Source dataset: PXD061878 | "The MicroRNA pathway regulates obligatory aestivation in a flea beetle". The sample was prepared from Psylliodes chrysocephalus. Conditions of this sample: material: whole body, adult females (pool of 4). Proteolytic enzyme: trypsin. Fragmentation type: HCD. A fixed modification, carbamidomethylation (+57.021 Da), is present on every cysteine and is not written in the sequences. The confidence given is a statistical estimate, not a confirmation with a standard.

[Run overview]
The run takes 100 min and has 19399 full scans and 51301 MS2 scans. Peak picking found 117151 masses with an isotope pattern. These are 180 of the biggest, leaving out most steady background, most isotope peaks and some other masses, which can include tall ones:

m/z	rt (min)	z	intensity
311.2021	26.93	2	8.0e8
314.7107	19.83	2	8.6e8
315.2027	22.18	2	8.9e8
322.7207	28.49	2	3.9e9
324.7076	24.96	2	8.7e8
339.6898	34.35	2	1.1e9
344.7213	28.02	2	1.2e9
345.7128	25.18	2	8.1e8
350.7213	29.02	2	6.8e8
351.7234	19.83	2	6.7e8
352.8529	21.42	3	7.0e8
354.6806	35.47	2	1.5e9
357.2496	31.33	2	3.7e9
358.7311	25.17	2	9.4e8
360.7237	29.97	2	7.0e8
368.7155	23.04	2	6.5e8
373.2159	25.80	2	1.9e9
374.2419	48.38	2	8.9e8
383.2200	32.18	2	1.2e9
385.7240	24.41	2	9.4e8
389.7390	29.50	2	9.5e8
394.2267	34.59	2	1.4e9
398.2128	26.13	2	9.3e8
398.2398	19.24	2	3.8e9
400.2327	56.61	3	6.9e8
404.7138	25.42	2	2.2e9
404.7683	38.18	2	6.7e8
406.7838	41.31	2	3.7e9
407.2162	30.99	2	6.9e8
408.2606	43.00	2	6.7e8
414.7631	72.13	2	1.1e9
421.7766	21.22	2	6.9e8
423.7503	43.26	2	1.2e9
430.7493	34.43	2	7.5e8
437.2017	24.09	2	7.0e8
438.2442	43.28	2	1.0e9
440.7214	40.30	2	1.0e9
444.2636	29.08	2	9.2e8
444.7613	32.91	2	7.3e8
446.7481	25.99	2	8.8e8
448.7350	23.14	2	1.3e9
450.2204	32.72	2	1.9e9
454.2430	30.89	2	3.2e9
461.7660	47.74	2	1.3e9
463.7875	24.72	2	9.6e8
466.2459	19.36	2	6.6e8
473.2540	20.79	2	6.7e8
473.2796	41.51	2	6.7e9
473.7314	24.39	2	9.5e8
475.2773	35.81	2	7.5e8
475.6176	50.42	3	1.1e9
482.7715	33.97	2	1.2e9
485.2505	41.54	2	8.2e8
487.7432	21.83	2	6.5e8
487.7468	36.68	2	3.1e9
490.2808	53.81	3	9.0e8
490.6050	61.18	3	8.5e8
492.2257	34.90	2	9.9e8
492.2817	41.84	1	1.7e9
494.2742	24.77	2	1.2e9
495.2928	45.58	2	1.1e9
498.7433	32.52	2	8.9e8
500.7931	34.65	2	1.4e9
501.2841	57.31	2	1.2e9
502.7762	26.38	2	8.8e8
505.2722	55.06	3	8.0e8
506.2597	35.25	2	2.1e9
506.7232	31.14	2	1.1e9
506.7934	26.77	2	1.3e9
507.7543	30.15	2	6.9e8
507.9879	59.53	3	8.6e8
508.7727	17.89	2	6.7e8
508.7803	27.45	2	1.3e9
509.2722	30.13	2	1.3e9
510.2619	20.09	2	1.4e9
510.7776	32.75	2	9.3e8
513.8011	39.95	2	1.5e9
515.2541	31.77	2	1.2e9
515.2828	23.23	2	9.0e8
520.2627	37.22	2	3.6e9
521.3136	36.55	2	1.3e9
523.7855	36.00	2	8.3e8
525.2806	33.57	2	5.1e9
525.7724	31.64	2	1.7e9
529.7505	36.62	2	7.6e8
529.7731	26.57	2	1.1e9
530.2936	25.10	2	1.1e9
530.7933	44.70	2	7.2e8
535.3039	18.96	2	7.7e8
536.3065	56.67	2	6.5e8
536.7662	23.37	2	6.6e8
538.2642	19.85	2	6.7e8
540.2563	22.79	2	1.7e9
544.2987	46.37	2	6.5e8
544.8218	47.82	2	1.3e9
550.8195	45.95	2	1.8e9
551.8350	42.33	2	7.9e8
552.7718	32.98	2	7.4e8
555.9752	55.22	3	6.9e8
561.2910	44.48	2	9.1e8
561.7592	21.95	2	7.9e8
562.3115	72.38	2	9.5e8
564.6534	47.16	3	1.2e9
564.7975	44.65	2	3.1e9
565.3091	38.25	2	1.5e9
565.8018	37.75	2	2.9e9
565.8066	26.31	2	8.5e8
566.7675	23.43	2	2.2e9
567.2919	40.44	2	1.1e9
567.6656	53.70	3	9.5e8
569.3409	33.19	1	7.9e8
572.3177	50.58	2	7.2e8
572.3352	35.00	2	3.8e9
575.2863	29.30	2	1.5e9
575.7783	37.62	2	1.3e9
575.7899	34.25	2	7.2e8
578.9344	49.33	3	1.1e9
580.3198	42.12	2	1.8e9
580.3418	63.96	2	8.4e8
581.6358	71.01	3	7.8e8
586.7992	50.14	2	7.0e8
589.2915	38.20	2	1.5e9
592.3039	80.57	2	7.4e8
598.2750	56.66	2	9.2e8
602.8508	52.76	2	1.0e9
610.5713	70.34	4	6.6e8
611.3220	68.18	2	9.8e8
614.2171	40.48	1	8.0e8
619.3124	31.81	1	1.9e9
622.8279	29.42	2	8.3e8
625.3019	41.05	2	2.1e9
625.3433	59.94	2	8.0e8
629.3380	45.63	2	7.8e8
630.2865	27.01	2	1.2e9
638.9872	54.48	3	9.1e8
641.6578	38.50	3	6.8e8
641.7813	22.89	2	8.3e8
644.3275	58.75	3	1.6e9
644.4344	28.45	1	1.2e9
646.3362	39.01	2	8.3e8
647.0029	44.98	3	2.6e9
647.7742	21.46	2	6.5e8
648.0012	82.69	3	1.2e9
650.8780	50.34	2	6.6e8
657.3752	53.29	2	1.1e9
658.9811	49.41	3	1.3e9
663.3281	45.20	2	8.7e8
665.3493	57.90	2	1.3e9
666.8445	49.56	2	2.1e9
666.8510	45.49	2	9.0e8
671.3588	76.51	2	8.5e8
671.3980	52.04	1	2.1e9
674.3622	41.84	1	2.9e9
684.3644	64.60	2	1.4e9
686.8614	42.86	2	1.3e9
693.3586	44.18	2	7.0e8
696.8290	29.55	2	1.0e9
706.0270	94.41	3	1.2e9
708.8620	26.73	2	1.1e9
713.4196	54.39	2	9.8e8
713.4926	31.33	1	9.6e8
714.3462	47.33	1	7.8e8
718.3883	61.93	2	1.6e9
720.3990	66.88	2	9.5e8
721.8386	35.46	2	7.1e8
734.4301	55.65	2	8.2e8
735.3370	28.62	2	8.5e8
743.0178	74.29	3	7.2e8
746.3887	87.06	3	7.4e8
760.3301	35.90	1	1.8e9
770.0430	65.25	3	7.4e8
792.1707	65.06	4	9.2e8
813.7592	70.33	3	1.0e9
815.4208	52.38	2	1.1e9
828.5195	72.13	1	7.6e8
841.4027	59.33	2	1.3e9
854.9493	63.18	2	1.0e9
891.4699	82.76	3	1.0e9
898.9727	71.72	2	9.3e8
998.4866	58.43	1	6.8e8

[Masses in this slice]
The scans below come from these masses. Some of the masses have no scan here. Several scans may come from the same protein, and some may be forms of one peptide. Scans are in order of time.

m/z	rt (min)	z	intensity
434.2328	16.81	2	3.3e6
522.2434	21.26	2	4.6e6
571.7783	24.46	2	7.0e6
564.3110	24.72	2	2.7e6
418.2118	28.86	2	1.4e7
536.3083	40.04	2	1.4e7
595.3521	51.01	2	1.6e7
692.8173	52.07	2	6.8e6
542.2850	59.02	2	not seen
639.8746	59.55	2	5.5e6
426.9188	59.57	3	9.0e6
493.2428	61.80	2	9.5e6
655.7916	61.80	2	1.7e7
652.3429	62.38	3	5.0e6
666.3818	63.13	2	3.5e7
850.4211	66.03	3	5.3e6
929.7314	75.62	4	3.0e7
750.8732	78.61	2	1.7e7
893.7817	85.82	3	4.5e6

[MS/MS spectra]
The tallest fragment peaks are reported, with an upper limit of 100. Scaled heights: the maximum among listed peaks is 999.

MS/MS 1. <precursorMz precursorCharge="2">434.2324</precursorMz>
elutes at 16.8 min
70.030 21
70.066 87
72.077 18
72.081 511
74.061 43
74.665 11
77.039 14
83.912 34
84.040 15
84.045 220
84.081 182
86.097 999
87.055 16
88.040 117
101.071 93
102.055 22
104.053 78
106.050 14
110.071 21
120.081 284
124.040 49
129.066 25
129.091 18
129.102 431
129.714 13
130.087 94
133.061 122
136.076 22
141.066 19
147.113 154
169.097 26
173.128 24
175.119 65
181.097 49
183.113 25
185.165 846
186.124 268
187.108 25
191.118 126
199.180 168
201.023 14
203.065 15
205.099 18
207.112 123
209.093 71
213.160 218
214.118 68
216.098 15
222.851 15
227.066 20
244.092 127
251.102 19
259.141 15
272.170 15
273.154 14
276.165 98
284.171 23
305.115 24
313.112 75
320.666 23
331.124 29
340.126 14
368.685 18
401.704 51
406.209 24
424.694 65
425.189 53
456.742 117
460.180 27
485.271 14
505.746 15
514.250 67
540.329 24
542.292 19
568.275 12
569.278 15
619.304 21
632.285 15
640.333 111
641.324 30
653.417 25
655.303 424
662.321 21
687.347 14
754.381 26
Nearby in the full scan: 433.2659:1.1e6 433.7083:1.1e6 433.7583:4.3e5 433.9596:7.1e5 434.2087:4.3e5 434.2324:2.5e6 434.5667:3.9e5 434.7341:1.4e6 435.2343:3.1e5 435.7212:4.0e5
Fragment matches: 175.119 [y1 +R], 276.165 [y2 +T], 568.275 [y4 +YE], 655.303 [y5 +S], 754.381 [y6 +V], 213.160 [b2 +IV], 259.141 [y2-NH3], 368.685 [y6-H2O++], 185.165 [a2], 169.097 [internal VS-H2O], 187.108 [internal VS], 251.102 [internal SY], 72.081 [immonium V], 74.061 [immonium T], 84.045 [immonium E-H2O], 86.097 [immonium L/I], 102.055 [immonium E], 136.076 [immonium Y]
Candidates, best first:
1) IVSYETR: very likely, 95%
From: Uncharacterized protein (PSYICH_LOCUS5784, A0A9P0CVK7)

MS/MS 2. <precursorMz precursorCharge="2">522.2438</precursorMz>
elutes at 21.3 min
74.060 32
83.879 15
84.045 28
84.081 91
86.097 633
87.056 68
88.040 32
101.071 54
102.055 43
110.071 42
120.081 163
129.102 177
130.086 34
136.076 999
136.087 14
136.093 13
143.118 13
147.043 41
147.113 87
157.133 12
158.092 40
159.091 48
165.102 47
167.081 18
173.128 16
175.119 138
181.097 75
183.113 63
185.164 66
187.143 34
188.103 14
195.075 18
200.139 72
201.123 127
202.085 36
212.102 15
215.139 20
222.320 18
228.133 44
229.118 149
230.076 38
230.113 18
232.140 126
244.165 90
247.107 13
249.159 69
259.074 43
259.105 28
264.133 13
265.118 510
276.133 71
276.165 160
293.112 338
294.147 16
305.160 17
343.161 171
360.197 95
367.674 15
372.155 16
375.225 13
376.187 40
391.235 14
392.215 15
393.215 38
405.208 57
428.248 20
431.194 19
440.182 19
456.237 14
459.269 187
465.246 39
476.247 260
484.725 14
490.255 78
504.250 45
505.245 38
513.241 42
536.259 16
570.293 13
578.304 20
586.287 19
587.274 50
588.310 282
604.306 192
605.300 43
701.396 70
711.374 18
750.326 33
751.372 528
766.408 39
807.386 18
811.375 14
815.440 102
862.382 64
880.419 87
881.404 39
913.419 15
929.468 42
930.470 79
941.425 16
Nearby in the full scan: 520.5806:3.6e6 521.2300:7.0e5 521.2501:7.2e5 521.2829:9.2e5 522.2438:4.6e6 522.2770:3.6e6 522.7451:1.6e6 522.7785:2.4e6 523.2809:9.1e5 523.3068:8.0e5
Fragment matches: 175.119 [y1 +R], 276.165 [y2 +T], 405.208 [y3 +E], 476.247 [y4 +A], 604.306 [y5 +Q], 751.372 [y6 +F], 376.187 [y6++], 880.419 [y7 +E], 293.112 [b2 +YE], 440.182 [b3 +F], 158.092 [y1-NH3], 230.113 [y4-NH3++], 586.287 [y5-H2O], 587.274 [y5-NH3], 294.147 [y5-NH3++], 367.674 [y6-NH3++], 265.118 [a2], 513.241 [parent-H2O++], 276.133 [internal FQ], 74.060 [immonium T], 84.045 [immonium E-H2O], 101.071 [immonium Q], 102.055 [immonium E], 120.081 [immonium F], 136.076 [immonium Y]
Candidates, best first:
1) YEFQAETR: near certain, 99%
From: Heat shock protein 75 kDa, mitochondrial (PSYICH_LOCUS14607, A0A9P0D3U9)
Another precursor seems to contribute: LDNLEVQGR, charge 2, m/z 522.28; its peaks: 229.118 [b2], 232.140 [y2], 343.161 [b3], 360.197 [y3], 459.269 [y4], 588.310 [y5], 701.396 [y6], 815.440 [y7]

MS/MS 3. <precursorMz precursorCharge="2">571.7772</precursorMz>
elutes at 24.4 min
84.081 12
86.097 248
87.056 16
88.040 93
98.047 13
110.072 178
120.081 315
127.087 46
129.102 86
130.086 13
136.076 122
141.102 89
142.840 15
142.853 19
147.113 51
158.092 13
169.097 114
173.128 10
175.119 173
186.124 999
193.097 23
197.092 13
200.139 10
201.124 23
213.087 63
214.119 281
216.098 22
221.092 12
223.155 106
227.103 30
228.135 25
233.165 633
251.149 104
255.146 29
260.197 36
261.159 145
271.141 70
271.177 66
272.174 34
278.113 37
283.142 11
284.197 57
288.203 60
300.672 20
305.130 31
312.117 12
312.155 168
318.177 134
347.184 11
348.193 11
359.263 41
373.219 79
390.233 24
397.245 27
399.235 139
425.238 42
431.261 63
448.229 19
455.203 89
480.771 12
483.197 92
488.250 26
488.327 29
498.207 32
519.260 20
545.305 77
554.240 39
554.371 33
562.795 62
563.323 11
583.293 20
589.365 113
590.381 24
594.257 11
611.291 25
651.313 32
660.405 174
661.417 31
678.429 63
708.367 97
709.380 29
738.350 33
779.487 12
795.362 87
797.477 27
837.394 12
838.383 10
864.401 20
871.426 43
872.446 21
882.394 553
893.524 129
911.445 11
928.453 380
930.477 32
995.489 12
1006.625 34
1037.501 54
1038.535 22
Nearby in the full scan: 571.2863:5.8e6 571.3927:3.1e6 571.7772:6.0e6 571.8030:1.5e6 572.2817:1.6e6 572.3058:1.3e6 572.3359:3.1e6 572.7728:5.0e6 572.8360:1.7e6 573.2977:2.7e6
Fragment matches: 175.119 [y1 +R], 272.174 [y2 +P], 373.219 [y3 +T], 488.250 [y4 +D], 651.313 [y5 +Y], 738.350 [y6 +S], 795.362 [y7 +G], 882.394 [y8 +S], 995.489 [y9 +I], 261.159 [b2 +FI], 348.193 [b3 +S], 158.092 [y1-NH3], 255.146 [y2-NH3], 864.401 [y8-H2O], 233.165 [a2], 86.097 [immonium L/I], 88.040 [immonium D], 120.081 [immonium F], 136.076 [immonium Y]
Candidates, best first:
1) FISGSYDTPR: near certain, 99%
From: Heat shock protein 75 kDa, mitochondrial (PSYICH_LOCUS14607, A0A9P0D3U9)
Another precursor seems to contribute: NVGYYNIGNK, charge 2, m/z 571.29; its peaks: 147.113 [y1], 214.119 [b2], 271.141 [b3], 318.177 [y3], 431.261 [y4], 545.305 [y5], 708.367 [y6], 928.453 [y8]

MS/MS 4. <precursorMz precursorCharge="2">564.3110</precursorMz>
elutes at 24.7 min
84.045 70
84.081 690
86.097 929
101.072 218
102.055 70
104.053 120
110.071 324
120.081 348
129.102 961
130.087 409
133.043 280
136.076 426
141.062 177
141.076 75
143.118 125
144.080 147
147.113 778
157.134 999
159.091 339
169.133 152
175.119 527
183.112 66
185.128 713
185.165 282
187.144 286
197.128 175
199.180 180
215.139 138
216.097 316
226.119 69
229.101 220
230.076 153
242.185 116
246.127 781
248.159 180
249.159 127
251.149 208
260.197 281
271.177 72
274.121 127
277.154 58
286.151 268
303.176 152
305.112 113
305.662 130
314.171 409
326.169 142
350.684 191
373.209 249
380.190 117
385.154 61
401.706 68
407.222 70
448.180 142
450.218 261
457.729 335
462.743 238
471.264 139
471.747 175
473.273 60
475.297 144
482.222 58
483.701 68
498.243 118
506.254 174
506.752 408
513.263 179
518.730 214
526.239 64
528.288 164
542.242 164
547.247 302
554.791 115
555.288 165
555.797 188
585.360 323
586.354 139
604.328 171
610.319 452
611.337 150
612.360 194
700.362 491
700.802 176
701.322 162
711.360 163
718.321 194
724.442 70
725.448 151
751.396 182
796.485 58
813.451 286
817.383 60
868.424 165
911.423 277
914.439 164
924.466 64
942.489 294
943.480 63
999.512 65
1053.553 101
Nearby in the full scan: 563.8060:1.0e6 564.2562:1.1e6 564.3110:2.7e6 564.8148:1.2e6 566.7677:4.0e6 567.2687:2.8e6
Fragment matches: 147.113 [y1 +K], 450.218 [y4 +STD], 700.362 [y6 +HI], 350.684 [y6++], 813.451 [y7 +I], 407.222 [y7++], 942.489 [y8 +E], 471.747 [y8++], 528.288 [y9++ +L], 185.128 [b2 +AL], 314.171 [b3 +E], 129.102 [y1-H2O], 130.087 [y1-NH3], 924.466 [y8-H2O], 462.743 [y8-H2O++], 157.134 [a2], 555.288 [parent-NH3++], 380.190 [internal EIH], 84.045 [immonium E-H2O], 84.081 [immonium K-NH3], 86.097 [immonium L/I], 102.055 [immonium E], 110.071 [immonium H]
Candidates, best first:
1) ALEIHISTDK at M+1: near certain, 99%
From: Heat shock protein 75 kDa, mitochondrial (PSYICH_LOCUS14607, A0A9P0D3U9)

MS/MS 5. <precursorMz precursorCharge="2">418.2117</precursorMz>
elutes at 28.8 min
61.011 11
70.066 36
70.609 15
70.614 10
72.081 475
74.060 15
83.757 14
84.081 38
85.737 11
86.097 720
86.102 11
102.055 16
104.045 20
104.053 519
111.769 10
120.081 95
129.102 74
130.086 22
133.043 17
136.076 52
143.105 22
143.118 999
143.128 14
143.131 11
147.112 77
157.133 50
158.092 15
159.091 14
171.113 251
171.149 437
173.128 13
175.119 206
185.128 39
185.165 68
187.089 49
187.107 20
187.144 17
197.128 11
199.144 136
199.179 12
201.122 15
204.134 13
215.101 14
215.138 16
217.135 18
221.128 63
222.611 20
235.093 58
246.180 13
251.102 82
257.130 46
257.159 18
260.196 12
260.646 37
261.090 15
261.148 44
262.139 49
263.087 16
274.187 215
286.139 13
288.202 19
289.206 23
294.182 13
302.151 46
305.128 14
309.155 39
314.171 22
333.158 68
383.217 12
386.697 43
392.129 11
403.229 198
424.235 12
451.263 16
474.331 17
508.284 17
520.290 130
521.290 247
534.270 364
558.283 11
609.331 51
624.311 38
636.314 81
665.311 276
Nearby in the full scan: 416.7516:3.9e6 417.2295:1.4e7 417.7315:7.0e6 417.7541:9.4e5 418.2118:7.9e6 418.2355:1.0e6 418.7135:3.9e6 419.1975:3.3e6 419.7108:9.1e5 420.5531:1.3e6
Fragment matches: 175.119 [y1 +R], 274.187 [y2 +V], 403.229 [y3 +E], 534.270 [y4 +M], 665.311 [y5 +M], 333.158 [y5++], 171.113 [b2 +GL], 302.151 [b3 +M], 158.092 [y1-NH3], 257.159 [y2-NH3], 143.118 [a2], 235.093 [internal MM-CO], 261.090 [internal ME], 263.087 [internal MM], 392.129 [internal MME], 72.081 [immonium V], 86.097 [immonium L/I], 102.055 [immonium E], 104.053 [immonium M]
Candidates, best first:
1) GLMMEVR: very likely, 95%
From: Reelin domain-containing protein (PSYICH_LOCUS9576, A0A9P0CTB3)

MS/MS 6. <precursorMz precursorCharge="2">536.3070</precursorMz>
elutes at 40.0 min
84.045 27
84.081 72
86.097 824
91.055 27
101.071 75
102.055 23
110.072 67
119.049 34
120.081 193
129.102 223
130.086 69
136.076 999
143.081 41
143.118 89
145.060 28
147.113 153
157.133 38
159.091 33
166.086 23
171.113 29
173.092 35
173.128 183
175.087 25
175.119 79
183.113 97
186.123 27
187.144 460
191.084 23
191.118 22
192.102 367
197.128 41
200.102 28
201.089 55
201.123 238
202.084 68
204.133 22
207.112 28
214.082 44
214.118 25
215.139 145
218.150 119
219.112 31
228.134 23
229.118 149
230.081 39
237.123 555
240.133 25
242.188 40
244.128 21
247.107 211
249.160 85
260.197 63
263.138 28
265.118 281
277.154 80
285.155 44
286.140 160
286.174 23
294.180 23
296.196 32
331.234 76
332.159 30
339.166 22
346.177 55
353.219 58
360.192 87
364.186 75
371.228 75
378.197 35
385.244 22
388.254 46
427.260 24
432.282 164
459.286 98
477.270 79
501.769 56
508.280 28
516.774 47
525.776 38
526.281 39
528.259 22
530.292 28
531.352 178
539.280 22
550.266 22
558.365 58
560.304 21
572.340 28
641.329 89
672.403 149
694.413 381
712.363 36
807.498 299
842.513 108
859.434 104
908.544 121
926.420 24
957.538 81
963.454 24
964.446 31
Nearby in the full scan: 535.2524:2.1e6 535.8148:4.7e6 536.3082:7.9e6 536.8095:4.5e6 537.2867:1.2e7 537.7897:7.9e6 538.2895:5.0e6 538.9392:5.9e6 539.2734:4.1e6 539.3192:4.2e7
Fragment matches: 147.113 [y1 +K], 218.150 [y2 +A], 331.234 [y3 +I], 432.282 [y4 +T], 531.352 [y5 +V], 694.413 [y6 +Y], 807.498 [y7 +I], 908.544 [y8 +T], 265.118 [b2 +YT], 129.102 [y1-H2O], 130.086 [y1-NH3], 201.123 [y2-NH3], 247.107 [b2-H2O], 360.192 [b3-H2O], 237.123 [a2], 187.144 [internal TI-CO], 197.128 [internal TI-H2O], 215.139 [internal TI], 249.160 [internal IY-CO], 263.138 [internal YV], 277.154 [internal IY], 286.174 [internal TIA], 346.177 [internal YVT-H2O], 364.186 [internal YVT], 385.244 [internal VTIA], 477.270 [internal TIYV], 84.081 [immonium K-NH3], 86.097 [immonium L/I], 136.076 [immonium Y]
Candidates, best first:
1) YTIYVTIAK: near certain, 99%
From: Reelin domain-containing protein (PSYICH_LOCUS9576, A0A9P0CTB3)
Another precursor seems to contribute: LDGLNVAQLK, charge 2, m/z 535.81; its peaks: 229.118 [b2], 260.197 [y2], 286.140 [b3], 388.254 [y3], 558.365 [y5], 672.403 [y6], 842.513 [y8], 957.538 [y9]

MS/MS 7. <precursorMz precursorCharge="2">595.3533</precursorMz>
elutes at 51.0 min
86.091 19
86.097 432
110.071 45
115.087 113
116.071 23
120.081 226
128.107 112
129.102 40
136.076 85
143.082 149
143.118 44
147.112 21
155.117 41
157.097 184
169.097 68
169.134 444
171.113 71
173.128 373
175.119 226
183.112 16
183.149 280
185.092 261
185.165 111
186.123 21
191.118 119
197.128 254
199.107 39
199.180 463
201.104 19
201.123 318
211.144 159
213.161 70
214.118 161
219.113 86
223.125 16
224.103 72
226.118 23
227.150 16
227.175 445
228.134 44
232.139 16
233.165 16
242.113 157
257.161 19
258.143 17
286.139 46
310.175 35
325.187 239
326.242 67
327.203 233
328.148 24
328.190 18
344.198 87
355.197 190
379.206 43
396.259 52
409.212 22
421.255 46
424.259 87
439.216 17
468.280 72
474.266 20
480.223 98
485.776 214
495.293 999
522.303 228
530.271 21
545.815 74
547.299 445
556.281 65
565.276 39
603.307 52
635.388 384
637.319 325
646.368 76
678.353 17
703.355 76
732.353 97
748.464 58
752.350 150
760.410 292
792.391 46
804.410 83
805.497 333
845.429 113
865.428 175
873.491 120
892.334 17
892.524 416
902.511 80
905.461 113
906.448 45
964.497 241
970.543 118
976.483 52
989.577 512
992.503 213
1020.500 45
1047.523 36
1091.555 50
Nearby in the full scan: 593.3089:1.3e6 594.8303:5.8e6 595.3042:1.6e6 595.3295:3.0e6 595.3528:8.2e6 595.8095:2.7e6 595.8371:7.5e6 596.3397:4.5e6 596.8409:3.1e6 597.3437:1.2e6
Fragment matches: 175.119 [y1 +R], 421.255 [y3 +FV], 522.303 [y4 +T], 635.388 [y5 +I], 748.464 [y6 +I], 805.497 [y7 +G], 892.524 [y8 +S], 989.577 [y9 +P], 495.293 [y9++], 545.815 [y10++ +T], 201.123 [b2 +VT], 257.161 [y2-NH3], 183.112 [b2-H2O], 173.128 [a2], 224.103 [internal PSG-H2O], 242.113 [internal PSG], 258.143 [internal SGI], 286.139 [internal TPS], 355.197 [internal PSGI], 468.280 [internal PSGII], 86.097 [immonium L/I], 120.081 [immonium F]
Candidates, best first:
1) VTPSGIITFVR: near certain, 99%
From: Motile sperm domain-containing protein 2 (PSYICH_LOCUS6164, A0A9P0CT26)
Another precursor seems to contribute: FAPLNVPFQR, charge 2, m/z 594.83; its peaks: 219.113 [b2], 547.299 [y4], 646.368 [y5], 760.410 [y6], 873.491 [y7], 970.543 [y8]

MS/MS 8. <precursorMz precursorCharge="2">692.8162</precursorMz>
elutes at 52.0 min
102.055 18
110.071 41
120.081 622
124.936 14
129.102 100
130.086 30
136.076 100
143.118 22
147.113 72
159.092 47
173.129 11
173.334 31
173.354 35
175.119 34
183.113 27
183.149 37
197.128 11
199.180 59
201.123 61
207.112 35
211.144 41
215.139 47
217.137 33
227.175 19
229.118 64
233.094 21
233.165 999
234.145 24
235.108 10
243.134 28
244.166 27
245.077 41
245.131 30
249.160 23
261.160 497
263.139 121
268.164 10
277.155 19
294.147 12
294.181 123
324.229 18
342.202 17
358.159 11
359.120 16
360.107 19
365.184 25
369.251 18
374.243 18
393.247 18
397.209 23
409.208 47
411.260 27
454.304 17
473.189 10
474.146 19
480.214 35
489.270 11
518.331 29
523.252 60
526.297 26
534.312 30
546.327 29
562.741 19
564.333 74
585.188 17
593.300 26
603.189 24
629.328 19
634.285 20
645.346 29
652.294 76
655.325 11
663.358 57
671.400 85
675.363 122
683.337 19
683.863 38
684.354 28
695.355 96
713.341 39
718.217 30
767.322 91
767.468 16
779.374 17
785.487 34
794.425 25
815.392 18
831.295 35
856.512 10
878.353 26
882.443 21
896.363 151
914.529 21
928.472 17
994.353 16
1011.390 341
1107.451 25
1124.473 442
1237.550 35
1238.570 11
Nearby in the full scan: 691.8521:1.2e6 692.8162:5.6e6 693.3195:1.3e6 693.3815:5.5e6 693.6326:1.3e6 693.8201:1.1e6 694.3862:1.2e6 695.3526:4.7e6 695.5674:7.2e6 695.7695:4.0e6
Fragment matches: 147.113 [y1 +K], 294.181 [y2 +F], 409.208 [y3 +D], 523.252 [y4 +N], 652.294 [y5 +E], 767.322 [y6 +D], 896.363 [y7 +E], 1011.390 [y8 +D], 1124.473 [y9 +L], 562.741 [y9++], 1237.550 [y10 +L], 261.160 [b2 +FL], 374.243 [b3 +L], 489.270 [b4 +D], 129.102 [y1-H2O], 130.086 [y1-NH3], 277.155 [y2-NH3], 634.285 [y5-H2O], 878.353 [y7-H2O], 1107.451 [y9-NH3], 233.165 [a2], 199.180 [internal LL-CO], 201.123 [internal LD-CO], 227.175 [internal LL], 229.118 [internal LD], 245.077 [internal DE], 342.202 [internal LLD], 358.159 [internal LDE], 359.120 [internal DEN], 473.189 [internal LDED], 474.146 [internal DEND], 102.055 [immonium E], 120.081 [immonium F]
Candidates, best first:
1) FLLDEDENDFK: near certain, 99%
From: Reelin domain-containing protein (PSYICH_LOCUS9576, A0A9P0CTB3)

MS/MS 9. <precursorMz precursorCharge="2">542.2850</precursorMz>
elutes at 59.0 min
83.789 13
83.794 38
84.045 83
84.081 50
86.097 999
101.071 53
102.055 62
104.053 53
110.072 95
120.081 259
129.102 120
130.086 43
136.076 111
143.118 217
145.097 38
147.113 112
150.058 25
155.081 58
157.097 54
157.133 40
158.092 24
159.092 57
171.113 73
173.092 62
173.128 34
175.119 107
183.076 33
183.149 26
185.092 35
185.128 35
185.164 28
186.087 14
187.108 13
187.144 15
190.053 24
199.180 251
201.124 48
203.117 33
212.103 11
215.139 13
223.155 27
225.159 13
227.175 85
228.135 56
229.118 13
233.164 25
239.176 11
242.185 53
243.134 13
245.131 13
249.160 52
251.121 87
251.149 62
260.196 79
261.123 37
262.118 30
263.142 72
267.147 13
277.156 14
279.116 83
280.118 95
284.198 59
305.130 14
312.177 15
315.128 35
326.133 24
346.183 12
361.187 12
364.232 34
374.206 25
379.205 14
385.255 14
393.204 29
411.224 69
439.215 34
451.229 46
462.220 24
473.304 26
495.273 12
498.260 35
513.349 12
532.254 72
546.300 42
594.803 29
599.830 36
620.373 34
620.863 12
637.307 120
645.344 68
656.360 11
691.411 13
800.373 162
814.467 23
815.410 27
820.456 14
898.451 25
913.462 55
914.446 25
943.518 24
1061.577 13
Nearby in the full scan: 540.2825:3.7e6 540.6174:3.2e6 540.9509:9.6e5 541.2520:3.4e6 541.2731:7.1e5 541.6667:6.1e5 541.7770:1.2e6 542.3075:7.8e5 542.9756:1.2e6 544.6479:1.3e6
Fragment matches: 175.119 [y1 +R], 451.229 [y3 +FE], 637.307 [y4 +W], 800.373 [y5 +Y], 913.462 [y6 +I], 171.113 [b2 +GI], 284.198 [b3 +I], 158.092 [y1-NH3], 143.118 [a2], 84.045 [immonium E-H2O], 86.097 [immonium L/I], 102.055 [immonium E], 120.081 [immonium F], 136.076 [immonium Y], 159.092 [immonium W]
Candidates, best first:
1) GIIYWFER: very likely, 95%
From: Motile sperm domain-containing protein 2 (PSYICH_LOCUS6164, A0A9P0CT26)

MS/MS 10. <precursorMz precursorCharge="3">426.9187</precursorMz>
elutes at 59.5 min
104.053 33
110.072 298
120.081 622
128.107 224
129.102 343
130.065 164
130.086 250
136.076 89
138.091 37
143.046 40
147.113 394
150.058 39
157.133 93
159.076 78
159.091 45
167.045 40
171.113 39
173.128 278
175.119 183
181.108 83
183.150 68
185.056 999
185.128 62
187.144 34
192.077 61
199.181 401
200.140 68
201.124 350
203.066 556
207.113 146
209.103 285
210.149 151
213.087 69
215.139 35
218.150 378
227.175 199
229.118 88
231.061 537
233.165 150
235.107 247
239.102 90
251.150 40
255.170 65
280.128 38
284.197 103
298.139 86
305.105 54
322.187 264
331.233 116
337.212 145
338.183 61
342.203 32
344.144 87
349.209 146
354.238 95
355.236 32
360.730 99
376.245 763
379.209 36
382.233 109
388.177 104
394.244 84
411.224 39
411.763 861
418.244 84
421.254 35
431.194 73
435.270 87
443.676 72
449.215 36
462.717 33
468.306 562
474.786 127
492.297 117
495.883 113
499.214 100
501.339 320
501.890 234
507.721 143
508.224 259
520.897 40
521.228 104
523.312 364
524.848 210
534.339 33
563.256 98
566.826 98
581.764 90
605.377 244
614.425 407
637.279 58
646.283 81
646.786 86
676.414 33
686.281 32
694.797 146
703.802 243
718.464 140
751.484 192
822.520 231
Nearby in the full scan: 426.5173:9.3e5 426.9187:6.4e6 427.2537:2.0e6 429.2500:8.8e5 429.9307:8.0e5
Fragment matches: 147.113 [y1 +K], 218.150 [y2 +A], 331.233 [y3 +I], 501.339 [y5 +GI], 614.425 [y6 +L], 751.484 [y7 +H], 376.245 [y7++], 822.520 [y8 +A], 411.763 [y8++], 468.306 [y9++ +I], 524.848 [y10++ +L], 231.061 [b2 +DD], 344.144 [b3 +L], 566.826 [b11++], 129.102 [y1-H2O], 130.086 [y1-NH3], 200.140 [y2-H2O], 201.124 [y2-NH3], 203.066 [a2], 284.197 [internal LGI], 322.187 [internal IAH], 342.203 [internal DLI], 355.236 [internal GIIA], 379.209 [internal AHLG], 421.254 [internal HLGI], 435.270 [internal LIAH], 110.072 [immonium H]
Candidates, best first:
1) DDLIAHLGIIAK: near certain, 99%
From: Heat shock protein 75 kDa, mitochondrial (PSYICH_LOCUS14607, A0A9P0D3U9)

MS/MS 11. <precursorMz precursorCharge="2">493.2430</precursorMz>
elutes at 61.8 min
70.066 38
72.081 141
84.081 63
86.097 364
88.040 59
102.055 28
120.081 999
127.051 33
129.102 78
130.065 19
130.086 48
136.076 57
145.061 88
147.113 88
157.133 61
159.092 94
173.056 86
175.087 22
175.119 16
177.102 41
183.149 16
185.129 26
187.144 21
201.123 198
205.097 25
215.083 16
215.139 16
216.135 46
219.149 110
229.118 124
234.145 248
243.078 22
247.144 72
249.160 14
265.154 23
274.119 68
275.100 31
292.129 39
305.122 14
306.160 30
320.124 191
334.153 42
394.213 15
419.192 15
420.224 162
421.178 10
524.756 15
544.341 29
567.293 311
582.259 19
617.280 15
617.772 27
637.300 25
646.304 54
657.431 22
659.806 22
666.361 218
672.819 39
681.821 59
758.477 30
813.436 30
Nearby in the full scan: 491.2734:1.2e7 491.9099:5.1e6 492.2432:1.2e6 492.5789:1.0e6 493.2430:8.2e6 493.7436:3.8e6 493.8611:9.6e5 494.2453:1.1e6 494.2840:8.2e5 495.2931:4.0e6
Fragment matches: 147.113 [y1 +K], 234.145 [y2 +S], 420.224 [y3 +W], 567.293 [y4 +F], 666.361 [y5 +V], 813.436 [y6 +F], 173.056 [b2 +DG], 320.124 [b3 +F], 419.192 [b4 +V], 129.102 [y1-H2O], 130.086 [y1-NH3], 216.135 [y2-H2O], 88.040 [a1], 145.061 [a2], 292.129 [a3], 177.102 [internal GF-CO], 205.097 [internal GF], 219.149 [internal FV-CO], 247.144 [internal FV], 274.119 [internal WS], 306.160 [internal FW-CO], 334.153 [internal FW], 394.213 [internal FVF], 72.081 [immonium V], 84.081 [immonium K-NH3], 120.081 [immonium F], 159.092 [immonium W]
Candidates, best first:
1) DGFVFWSK: near certain, 99%
From: Reelin domain-containing protein (PSYICH_LOCUS9576, A0A9P0CTB3)

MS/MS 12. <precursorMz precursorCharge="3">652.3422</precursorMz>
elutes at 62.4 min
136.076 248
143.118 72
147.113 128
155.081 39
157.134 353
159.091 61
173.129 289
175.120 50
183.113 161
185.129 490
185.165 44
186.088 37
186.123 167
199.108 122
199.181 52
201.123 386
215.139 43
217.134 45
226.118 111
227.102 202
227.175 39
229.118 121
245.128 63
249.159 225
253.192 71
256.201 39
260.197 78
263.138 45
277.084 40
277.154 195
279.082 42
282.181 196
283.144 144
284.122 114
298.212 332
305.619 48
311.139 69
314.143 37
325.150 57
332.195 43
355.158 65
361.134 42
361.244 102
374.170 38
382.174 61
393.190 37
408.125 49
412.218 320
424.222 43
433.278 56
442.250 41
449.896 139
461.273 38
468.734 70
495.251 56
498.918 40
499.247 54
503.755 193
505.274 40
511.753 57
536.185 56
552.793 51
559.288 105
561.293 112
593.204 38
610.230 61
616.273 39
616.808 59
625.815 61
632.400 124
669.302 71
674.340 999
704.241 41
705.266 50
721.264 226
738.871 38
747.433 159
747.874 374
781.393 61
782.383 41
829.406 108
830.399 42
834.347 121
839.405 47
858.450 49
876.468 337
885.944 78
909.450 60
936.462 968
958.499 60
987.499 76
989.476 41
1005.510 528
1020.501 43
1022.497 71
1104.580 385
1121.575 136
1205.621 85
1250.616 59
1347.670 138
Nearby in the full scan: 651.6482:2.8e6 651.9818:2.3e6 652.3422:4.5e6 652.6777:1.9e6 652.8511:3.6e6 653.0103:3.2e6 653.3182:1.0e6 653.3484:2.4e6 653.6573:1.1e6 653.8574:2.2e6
Fragment matches: 175.120 [y1 +R], 393.190 [y3 +MS], 669.302 [y5 +FE], 782.383 [y6 +L], 839.405 [y7 +G], 936.462 [y8 +P], 468.734 [y8++], 1121.575 [y10 +GK], 561.293 [y10++], 1250.616 [y11 +E], 625.815 [y11++], 1347.670 [y12 +P], 674.340 [y12++], 747.874 [y13++ +F], 829.406 [y14++ +Y], 885.944 [y15++ +L], 185.129 [b2 +AL], 298.212 [b3 +L], 461.273 [b4 +Y], 616.808 [y11-H2O++], 738.871 [y13-H2O++], 157.134 [a2], 433.278 [a4], 284.122 [internal PEG], 374.170 [internal FPE], 412.218 [internal PEGK], 424.222 [internal LYF], 136.076 [immonium Y]
Candidates, best first:
1) ALLYFPEGKPGLFEMSR: near certain, 99%
From: Heat shock protein 75 kDa, mitochondrial (PSYICH_LOCUS14607, A0A9P0D3U9)
Another precursor seems to contribute: M(+15.99)MEQGQILPQEFNMLK, charge 3, m/z 651.65; its peaks: 147.113 [y1], 260.197 [y2], 279.082 [b2], 408.125 [b3], 536.185 [b4], 593.204 [b5], 721.264 [b6], 781.393 [y6], 834.347 [b7], 909.450 [y7]

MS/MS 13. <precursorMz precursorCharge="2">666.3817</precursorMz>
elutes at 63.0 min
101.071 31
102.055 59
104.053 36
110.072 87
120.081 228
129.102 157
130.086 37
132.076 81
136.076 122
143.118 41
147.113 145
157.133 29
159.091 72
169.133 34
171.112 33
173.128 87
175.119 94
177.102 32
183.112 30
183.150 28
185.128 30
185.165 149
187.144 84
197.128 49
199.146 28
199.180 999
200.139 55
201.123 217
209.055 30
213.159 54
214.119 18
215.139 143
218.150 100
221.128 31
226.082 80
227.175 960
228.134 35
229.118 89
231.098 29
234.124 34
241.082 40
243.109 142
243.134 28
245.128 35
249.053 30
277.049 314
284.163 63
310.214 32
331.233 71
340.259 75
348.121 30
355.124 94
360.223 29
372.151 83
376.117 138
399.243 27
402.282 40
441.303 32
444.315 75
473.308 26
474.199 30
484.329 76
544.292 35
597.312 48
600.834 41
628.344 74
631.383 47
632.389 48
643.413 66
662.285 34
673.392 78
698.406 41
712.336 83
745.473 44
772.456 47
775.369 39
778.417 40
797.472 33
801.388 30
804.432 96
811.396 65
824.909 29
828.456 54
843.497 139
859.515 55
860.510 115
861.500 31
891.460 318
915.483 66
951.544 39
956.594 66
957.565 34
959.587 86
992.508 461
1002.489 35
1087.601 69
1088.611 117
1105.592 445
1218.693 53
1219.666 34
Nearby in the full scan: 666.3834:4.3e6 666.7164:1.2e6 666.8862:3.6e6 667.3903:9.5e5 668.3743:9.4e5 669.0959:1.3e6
Fragment matches: 147.113 [y1 +K], 218.150 [y2 +A], 331.233 [y3 +L], 444.315 [y4 +L], 673.392 [y6 +ND], 804.432 [y7 +M], 891.460 [y8 +S], 992.508 [y9 +T], 1105.592 [y10 +L], 227.175 [b2 +IL], 340.259 [b3 +L], 441.303 [b4 +T], 129.102 [y1-H2O], 130.086 [y1-NH3], 200.139 [y2-H2O], 201.123 [y2-NH3], 544.292 [y10-H2O++], 600.834 [y11-H2O++], 199.180 [a2], 157.133 [internal LA-CO], 185.128 [internal LA], 187.144 [internal LT-CO], 197.128 [internal LT-H2O], 215.139 [internal LT], 229.118 [internal DL], 474.199 [internal MNDL], 104.053 [immonium M]
Candidates, best first:
1) ILLTSMNDLLAK: near certain, 99%
From: Heat shock protein 75 kDa, mitochondrial (PSYICH_LOCUS14607, A0A9P0D3U9)

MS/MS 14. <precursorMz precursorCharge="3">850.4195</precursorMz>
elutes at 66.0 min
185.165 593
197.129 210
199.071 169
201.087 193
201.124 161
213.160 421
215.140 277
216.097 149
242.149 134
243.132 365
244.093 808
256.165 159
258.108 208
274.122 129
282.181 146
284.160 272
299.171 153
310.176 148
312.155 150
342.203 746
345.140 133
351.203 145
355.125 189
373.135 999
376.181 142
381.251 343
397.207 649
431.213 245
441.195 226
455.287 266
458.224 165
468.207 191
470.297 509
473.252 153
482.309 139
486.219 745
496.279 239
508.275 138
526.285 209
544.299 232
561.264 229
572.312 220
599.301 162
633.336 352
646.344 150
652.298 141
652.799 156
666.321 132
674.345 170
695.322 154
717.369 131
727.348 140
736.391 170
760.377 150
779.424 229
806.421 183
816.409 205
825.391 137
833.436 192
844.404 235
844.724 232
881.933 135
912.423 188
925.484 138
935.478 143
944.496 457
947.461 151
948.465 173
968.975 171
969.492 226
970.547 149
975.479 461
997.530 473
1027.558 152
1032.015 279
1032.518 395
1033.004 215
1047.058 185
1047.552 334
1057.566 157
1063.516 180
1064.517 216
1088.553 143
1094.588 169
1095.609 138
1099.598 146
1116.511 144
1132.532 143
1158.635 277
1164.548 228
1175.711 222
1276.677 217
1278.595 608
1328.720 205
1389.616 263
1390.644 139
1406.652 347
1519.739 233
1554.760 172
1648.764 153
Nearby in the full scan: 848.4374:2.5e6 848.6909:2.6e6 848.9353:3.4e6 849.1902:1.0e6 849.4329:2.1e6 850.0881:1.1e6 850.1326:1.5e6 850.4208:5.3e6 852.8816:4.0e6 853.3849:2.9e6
Fragment matches: 310.176 [y2 +YK], 397.207 [y3 +S], 496.279 [y4 +V], 633.336 [y5 +H], 948.465 [y8 +DSI], 1063.516 [y9 +D], 1164.548 [y10 +T], 1278.595 [y11 +N], 1406.652 [y12 +Q], 1519.739 [y13 +L], 760.377 [y13++], 1648.764 [y14 +E], 975.479 [y17++ +STL], 1032.015 [y18++ +I], 1088.553 [y19++ +L], 244.093 [b3 +DGA], 373.135 [b4 +E], 486.219 [b5 +L], 599.301 [b6 +I], 1389.616 [y12-NH3], 695.322 [y12-NH3++], 355.125 [b4-H2O], 468.207 [b5-H2O], 216.097 [a3], 345.140 [a4], 458.224 [a5], 844.404 [parent-NH3+++], 258.108 [internal GAE], 431.213 [internal STLE], 1032.518 [y18++ M+1], 1064.517 [y9 M+1]
Candidates, best first:
1) DGAELISTLELQNTDDSIHVSYK at M+1: near certain, 99%
From: Motile sperm domain-containing protein 2 (PSYICH_LOCUS6164, A0A9P0CT26)

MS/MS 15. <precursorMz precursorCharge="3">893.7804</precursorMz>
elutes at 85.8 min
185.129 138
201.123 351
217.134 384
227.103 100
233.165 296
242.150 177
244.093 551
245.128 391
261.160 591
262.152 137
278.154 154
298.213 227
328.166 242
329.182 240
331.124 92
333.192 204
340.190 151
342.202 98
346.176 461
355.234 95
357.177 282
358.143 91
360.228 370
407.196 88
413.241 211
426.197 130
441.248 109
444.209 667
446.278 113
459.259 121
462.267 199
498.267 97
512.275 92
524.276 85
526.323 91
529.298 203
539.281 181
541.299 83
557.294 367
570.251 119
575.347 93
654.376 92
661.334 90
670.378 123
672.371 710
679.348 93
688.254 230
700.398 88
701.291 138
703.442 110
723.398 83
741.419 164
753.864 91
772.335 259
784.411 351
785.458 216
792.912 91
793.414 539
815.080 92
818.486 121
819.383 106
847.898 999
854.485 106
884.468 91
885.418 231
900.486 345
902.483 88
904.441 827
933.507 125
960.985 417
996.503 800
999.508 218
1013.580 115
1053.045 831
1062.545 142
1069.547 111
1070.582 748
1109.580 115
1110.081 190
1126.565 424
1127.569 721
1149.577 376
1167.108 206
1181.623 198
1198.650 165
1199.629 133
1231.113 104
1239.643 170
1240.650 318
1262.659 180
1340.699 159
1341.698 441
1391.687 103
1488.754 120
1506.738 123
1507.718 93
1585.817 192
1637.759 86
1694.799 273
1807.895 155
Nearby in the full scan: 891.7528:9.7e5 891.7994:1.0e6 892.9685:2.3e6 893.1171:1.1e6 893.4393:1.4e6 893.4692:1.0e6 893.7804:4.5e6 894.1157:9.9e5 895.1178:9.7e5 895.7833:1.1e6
Fragment matches: 333.192 [y2 +WK], 446.278 [y3 +L], 672.371 [y5 +PE], 785.458 [y6 +L], 900.486 [y7 +D], 1013.580 [y8 +L], 1070.582 [y9 +G], 1198.650 [y10 +Q], 261.160 [b2 +FL], 360.228 [b3 +V], 679.348 [b6 +MST], 1181.623 [y10-NH3], 661.334 [b6-H2O], 233.165 [a2]
Candidates, best first:
1) FLVMSTPMESNELQGLDLPELWK at M+2: very likely, 85%
2) FLVMSTPMESN(+0.98)ELQGLDLPELWK at M+1: long shot, 10%
From: Motile sperm domain-containing protein 2 (PSYICH_LOCUS6164, A0A9P0CT26)

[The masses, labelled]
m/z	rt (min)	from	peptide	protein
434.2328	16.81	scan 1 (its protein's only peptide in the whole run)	IVSYETR	Uncharacterized protein (A0A9P0CVK7) (rests on one peptide)
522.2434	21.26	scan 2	YEFQAETR	Heat shock protein 75 kDa, mitochondrial (A0A9P0D3U9)
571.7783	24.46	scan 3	FISGSYDTPR	Heat shock protein 75 kDa, mitochondrial (A0A9P0D3U9)
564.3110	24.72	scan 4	ALEIHISTDK at M+1	Heat shock protein 75 kDa, mitochondrial (A0A9P0D3U9)
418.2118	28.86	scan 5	GLMMEVR	Reelin domain-containing protein (A0A9P0CTB3)
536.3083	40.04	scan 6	YTIYVTIAK	Reelin domain-containing protein (A0A9P0CTB3)
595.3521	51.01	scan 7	VTPSGIITFVR	Motile sperm domain-containing protein 2 (A0A9P0CT26)
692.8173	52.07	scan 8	FLLDEDENDFK	Reelin domain-containing protein (A0A9P0CTB3)
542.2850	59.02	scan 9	GIIYWFER	Motile sperm domain-containing protein 2 (A0A9P0CT26)
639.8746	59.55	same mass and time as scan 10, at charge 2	DDLIAHLGIIAK	Heat shock protein 75 kDa, mitochondrial (A0A9P0D3U9)
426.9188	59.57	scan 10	DDLIAHLGIIAK	Heat shock protein 75 kDa, mitochondrial (A0A9P0D3U9)
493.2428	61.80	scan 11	DGFVFWSK	Reelin domain-containing protein (A0A9P0CTB3)
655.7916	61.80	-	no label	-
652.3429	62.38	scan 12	ALLYFPEGKPGLFEMSR	Heat shock protein 75 kDa, mitochondrial (A0A9P0D3U9)
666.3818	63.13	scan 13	ILLTSMNDLLAK	Heat shock protein 75 kDa, mitochondrial (A0A9P0D3U9)
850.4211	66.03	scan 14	DGAELISTLELQNTDDSIHVSYK at M+1	Motile sperm domain-containing protein 2 (A0A9P0CT26)
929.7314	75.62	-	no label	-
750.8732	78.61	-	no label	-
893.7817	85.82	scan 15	FLVMSTPMESNELQGLDLPELWK at M+2	Motile sperm domain-containing protein 2 (A0A9P0CT26)

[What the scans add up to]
- Scans 2, 3, 4, 10, 12 and 13: 6 peptides of Heat shock protein 75 kDa, mitochondrial (PSYICH_LOCUS14607, A0A9P0D3U9). These scans cover residues 71-78, 130-139, 156-167, 307-316, 331-347 and 674-685 of its 690 residues.
- Scans 5, 6, 8 and 11: 4 peptides of Reelin domain-containing protein (PSYICH_LOCUS9576, A0A9P0CTB3). These scans cover residues 75-81, 90-100 and 136-152 of its 161 residues.
- Scans 7, 9, 14 and 15: 4 peptides of Motile sperm domain-containing protein 2 (PSYICH_LOCUS6164, A0A9P0CT26). These scans cover residues 132-139, 296-329 and 373-395 of its 502 residues.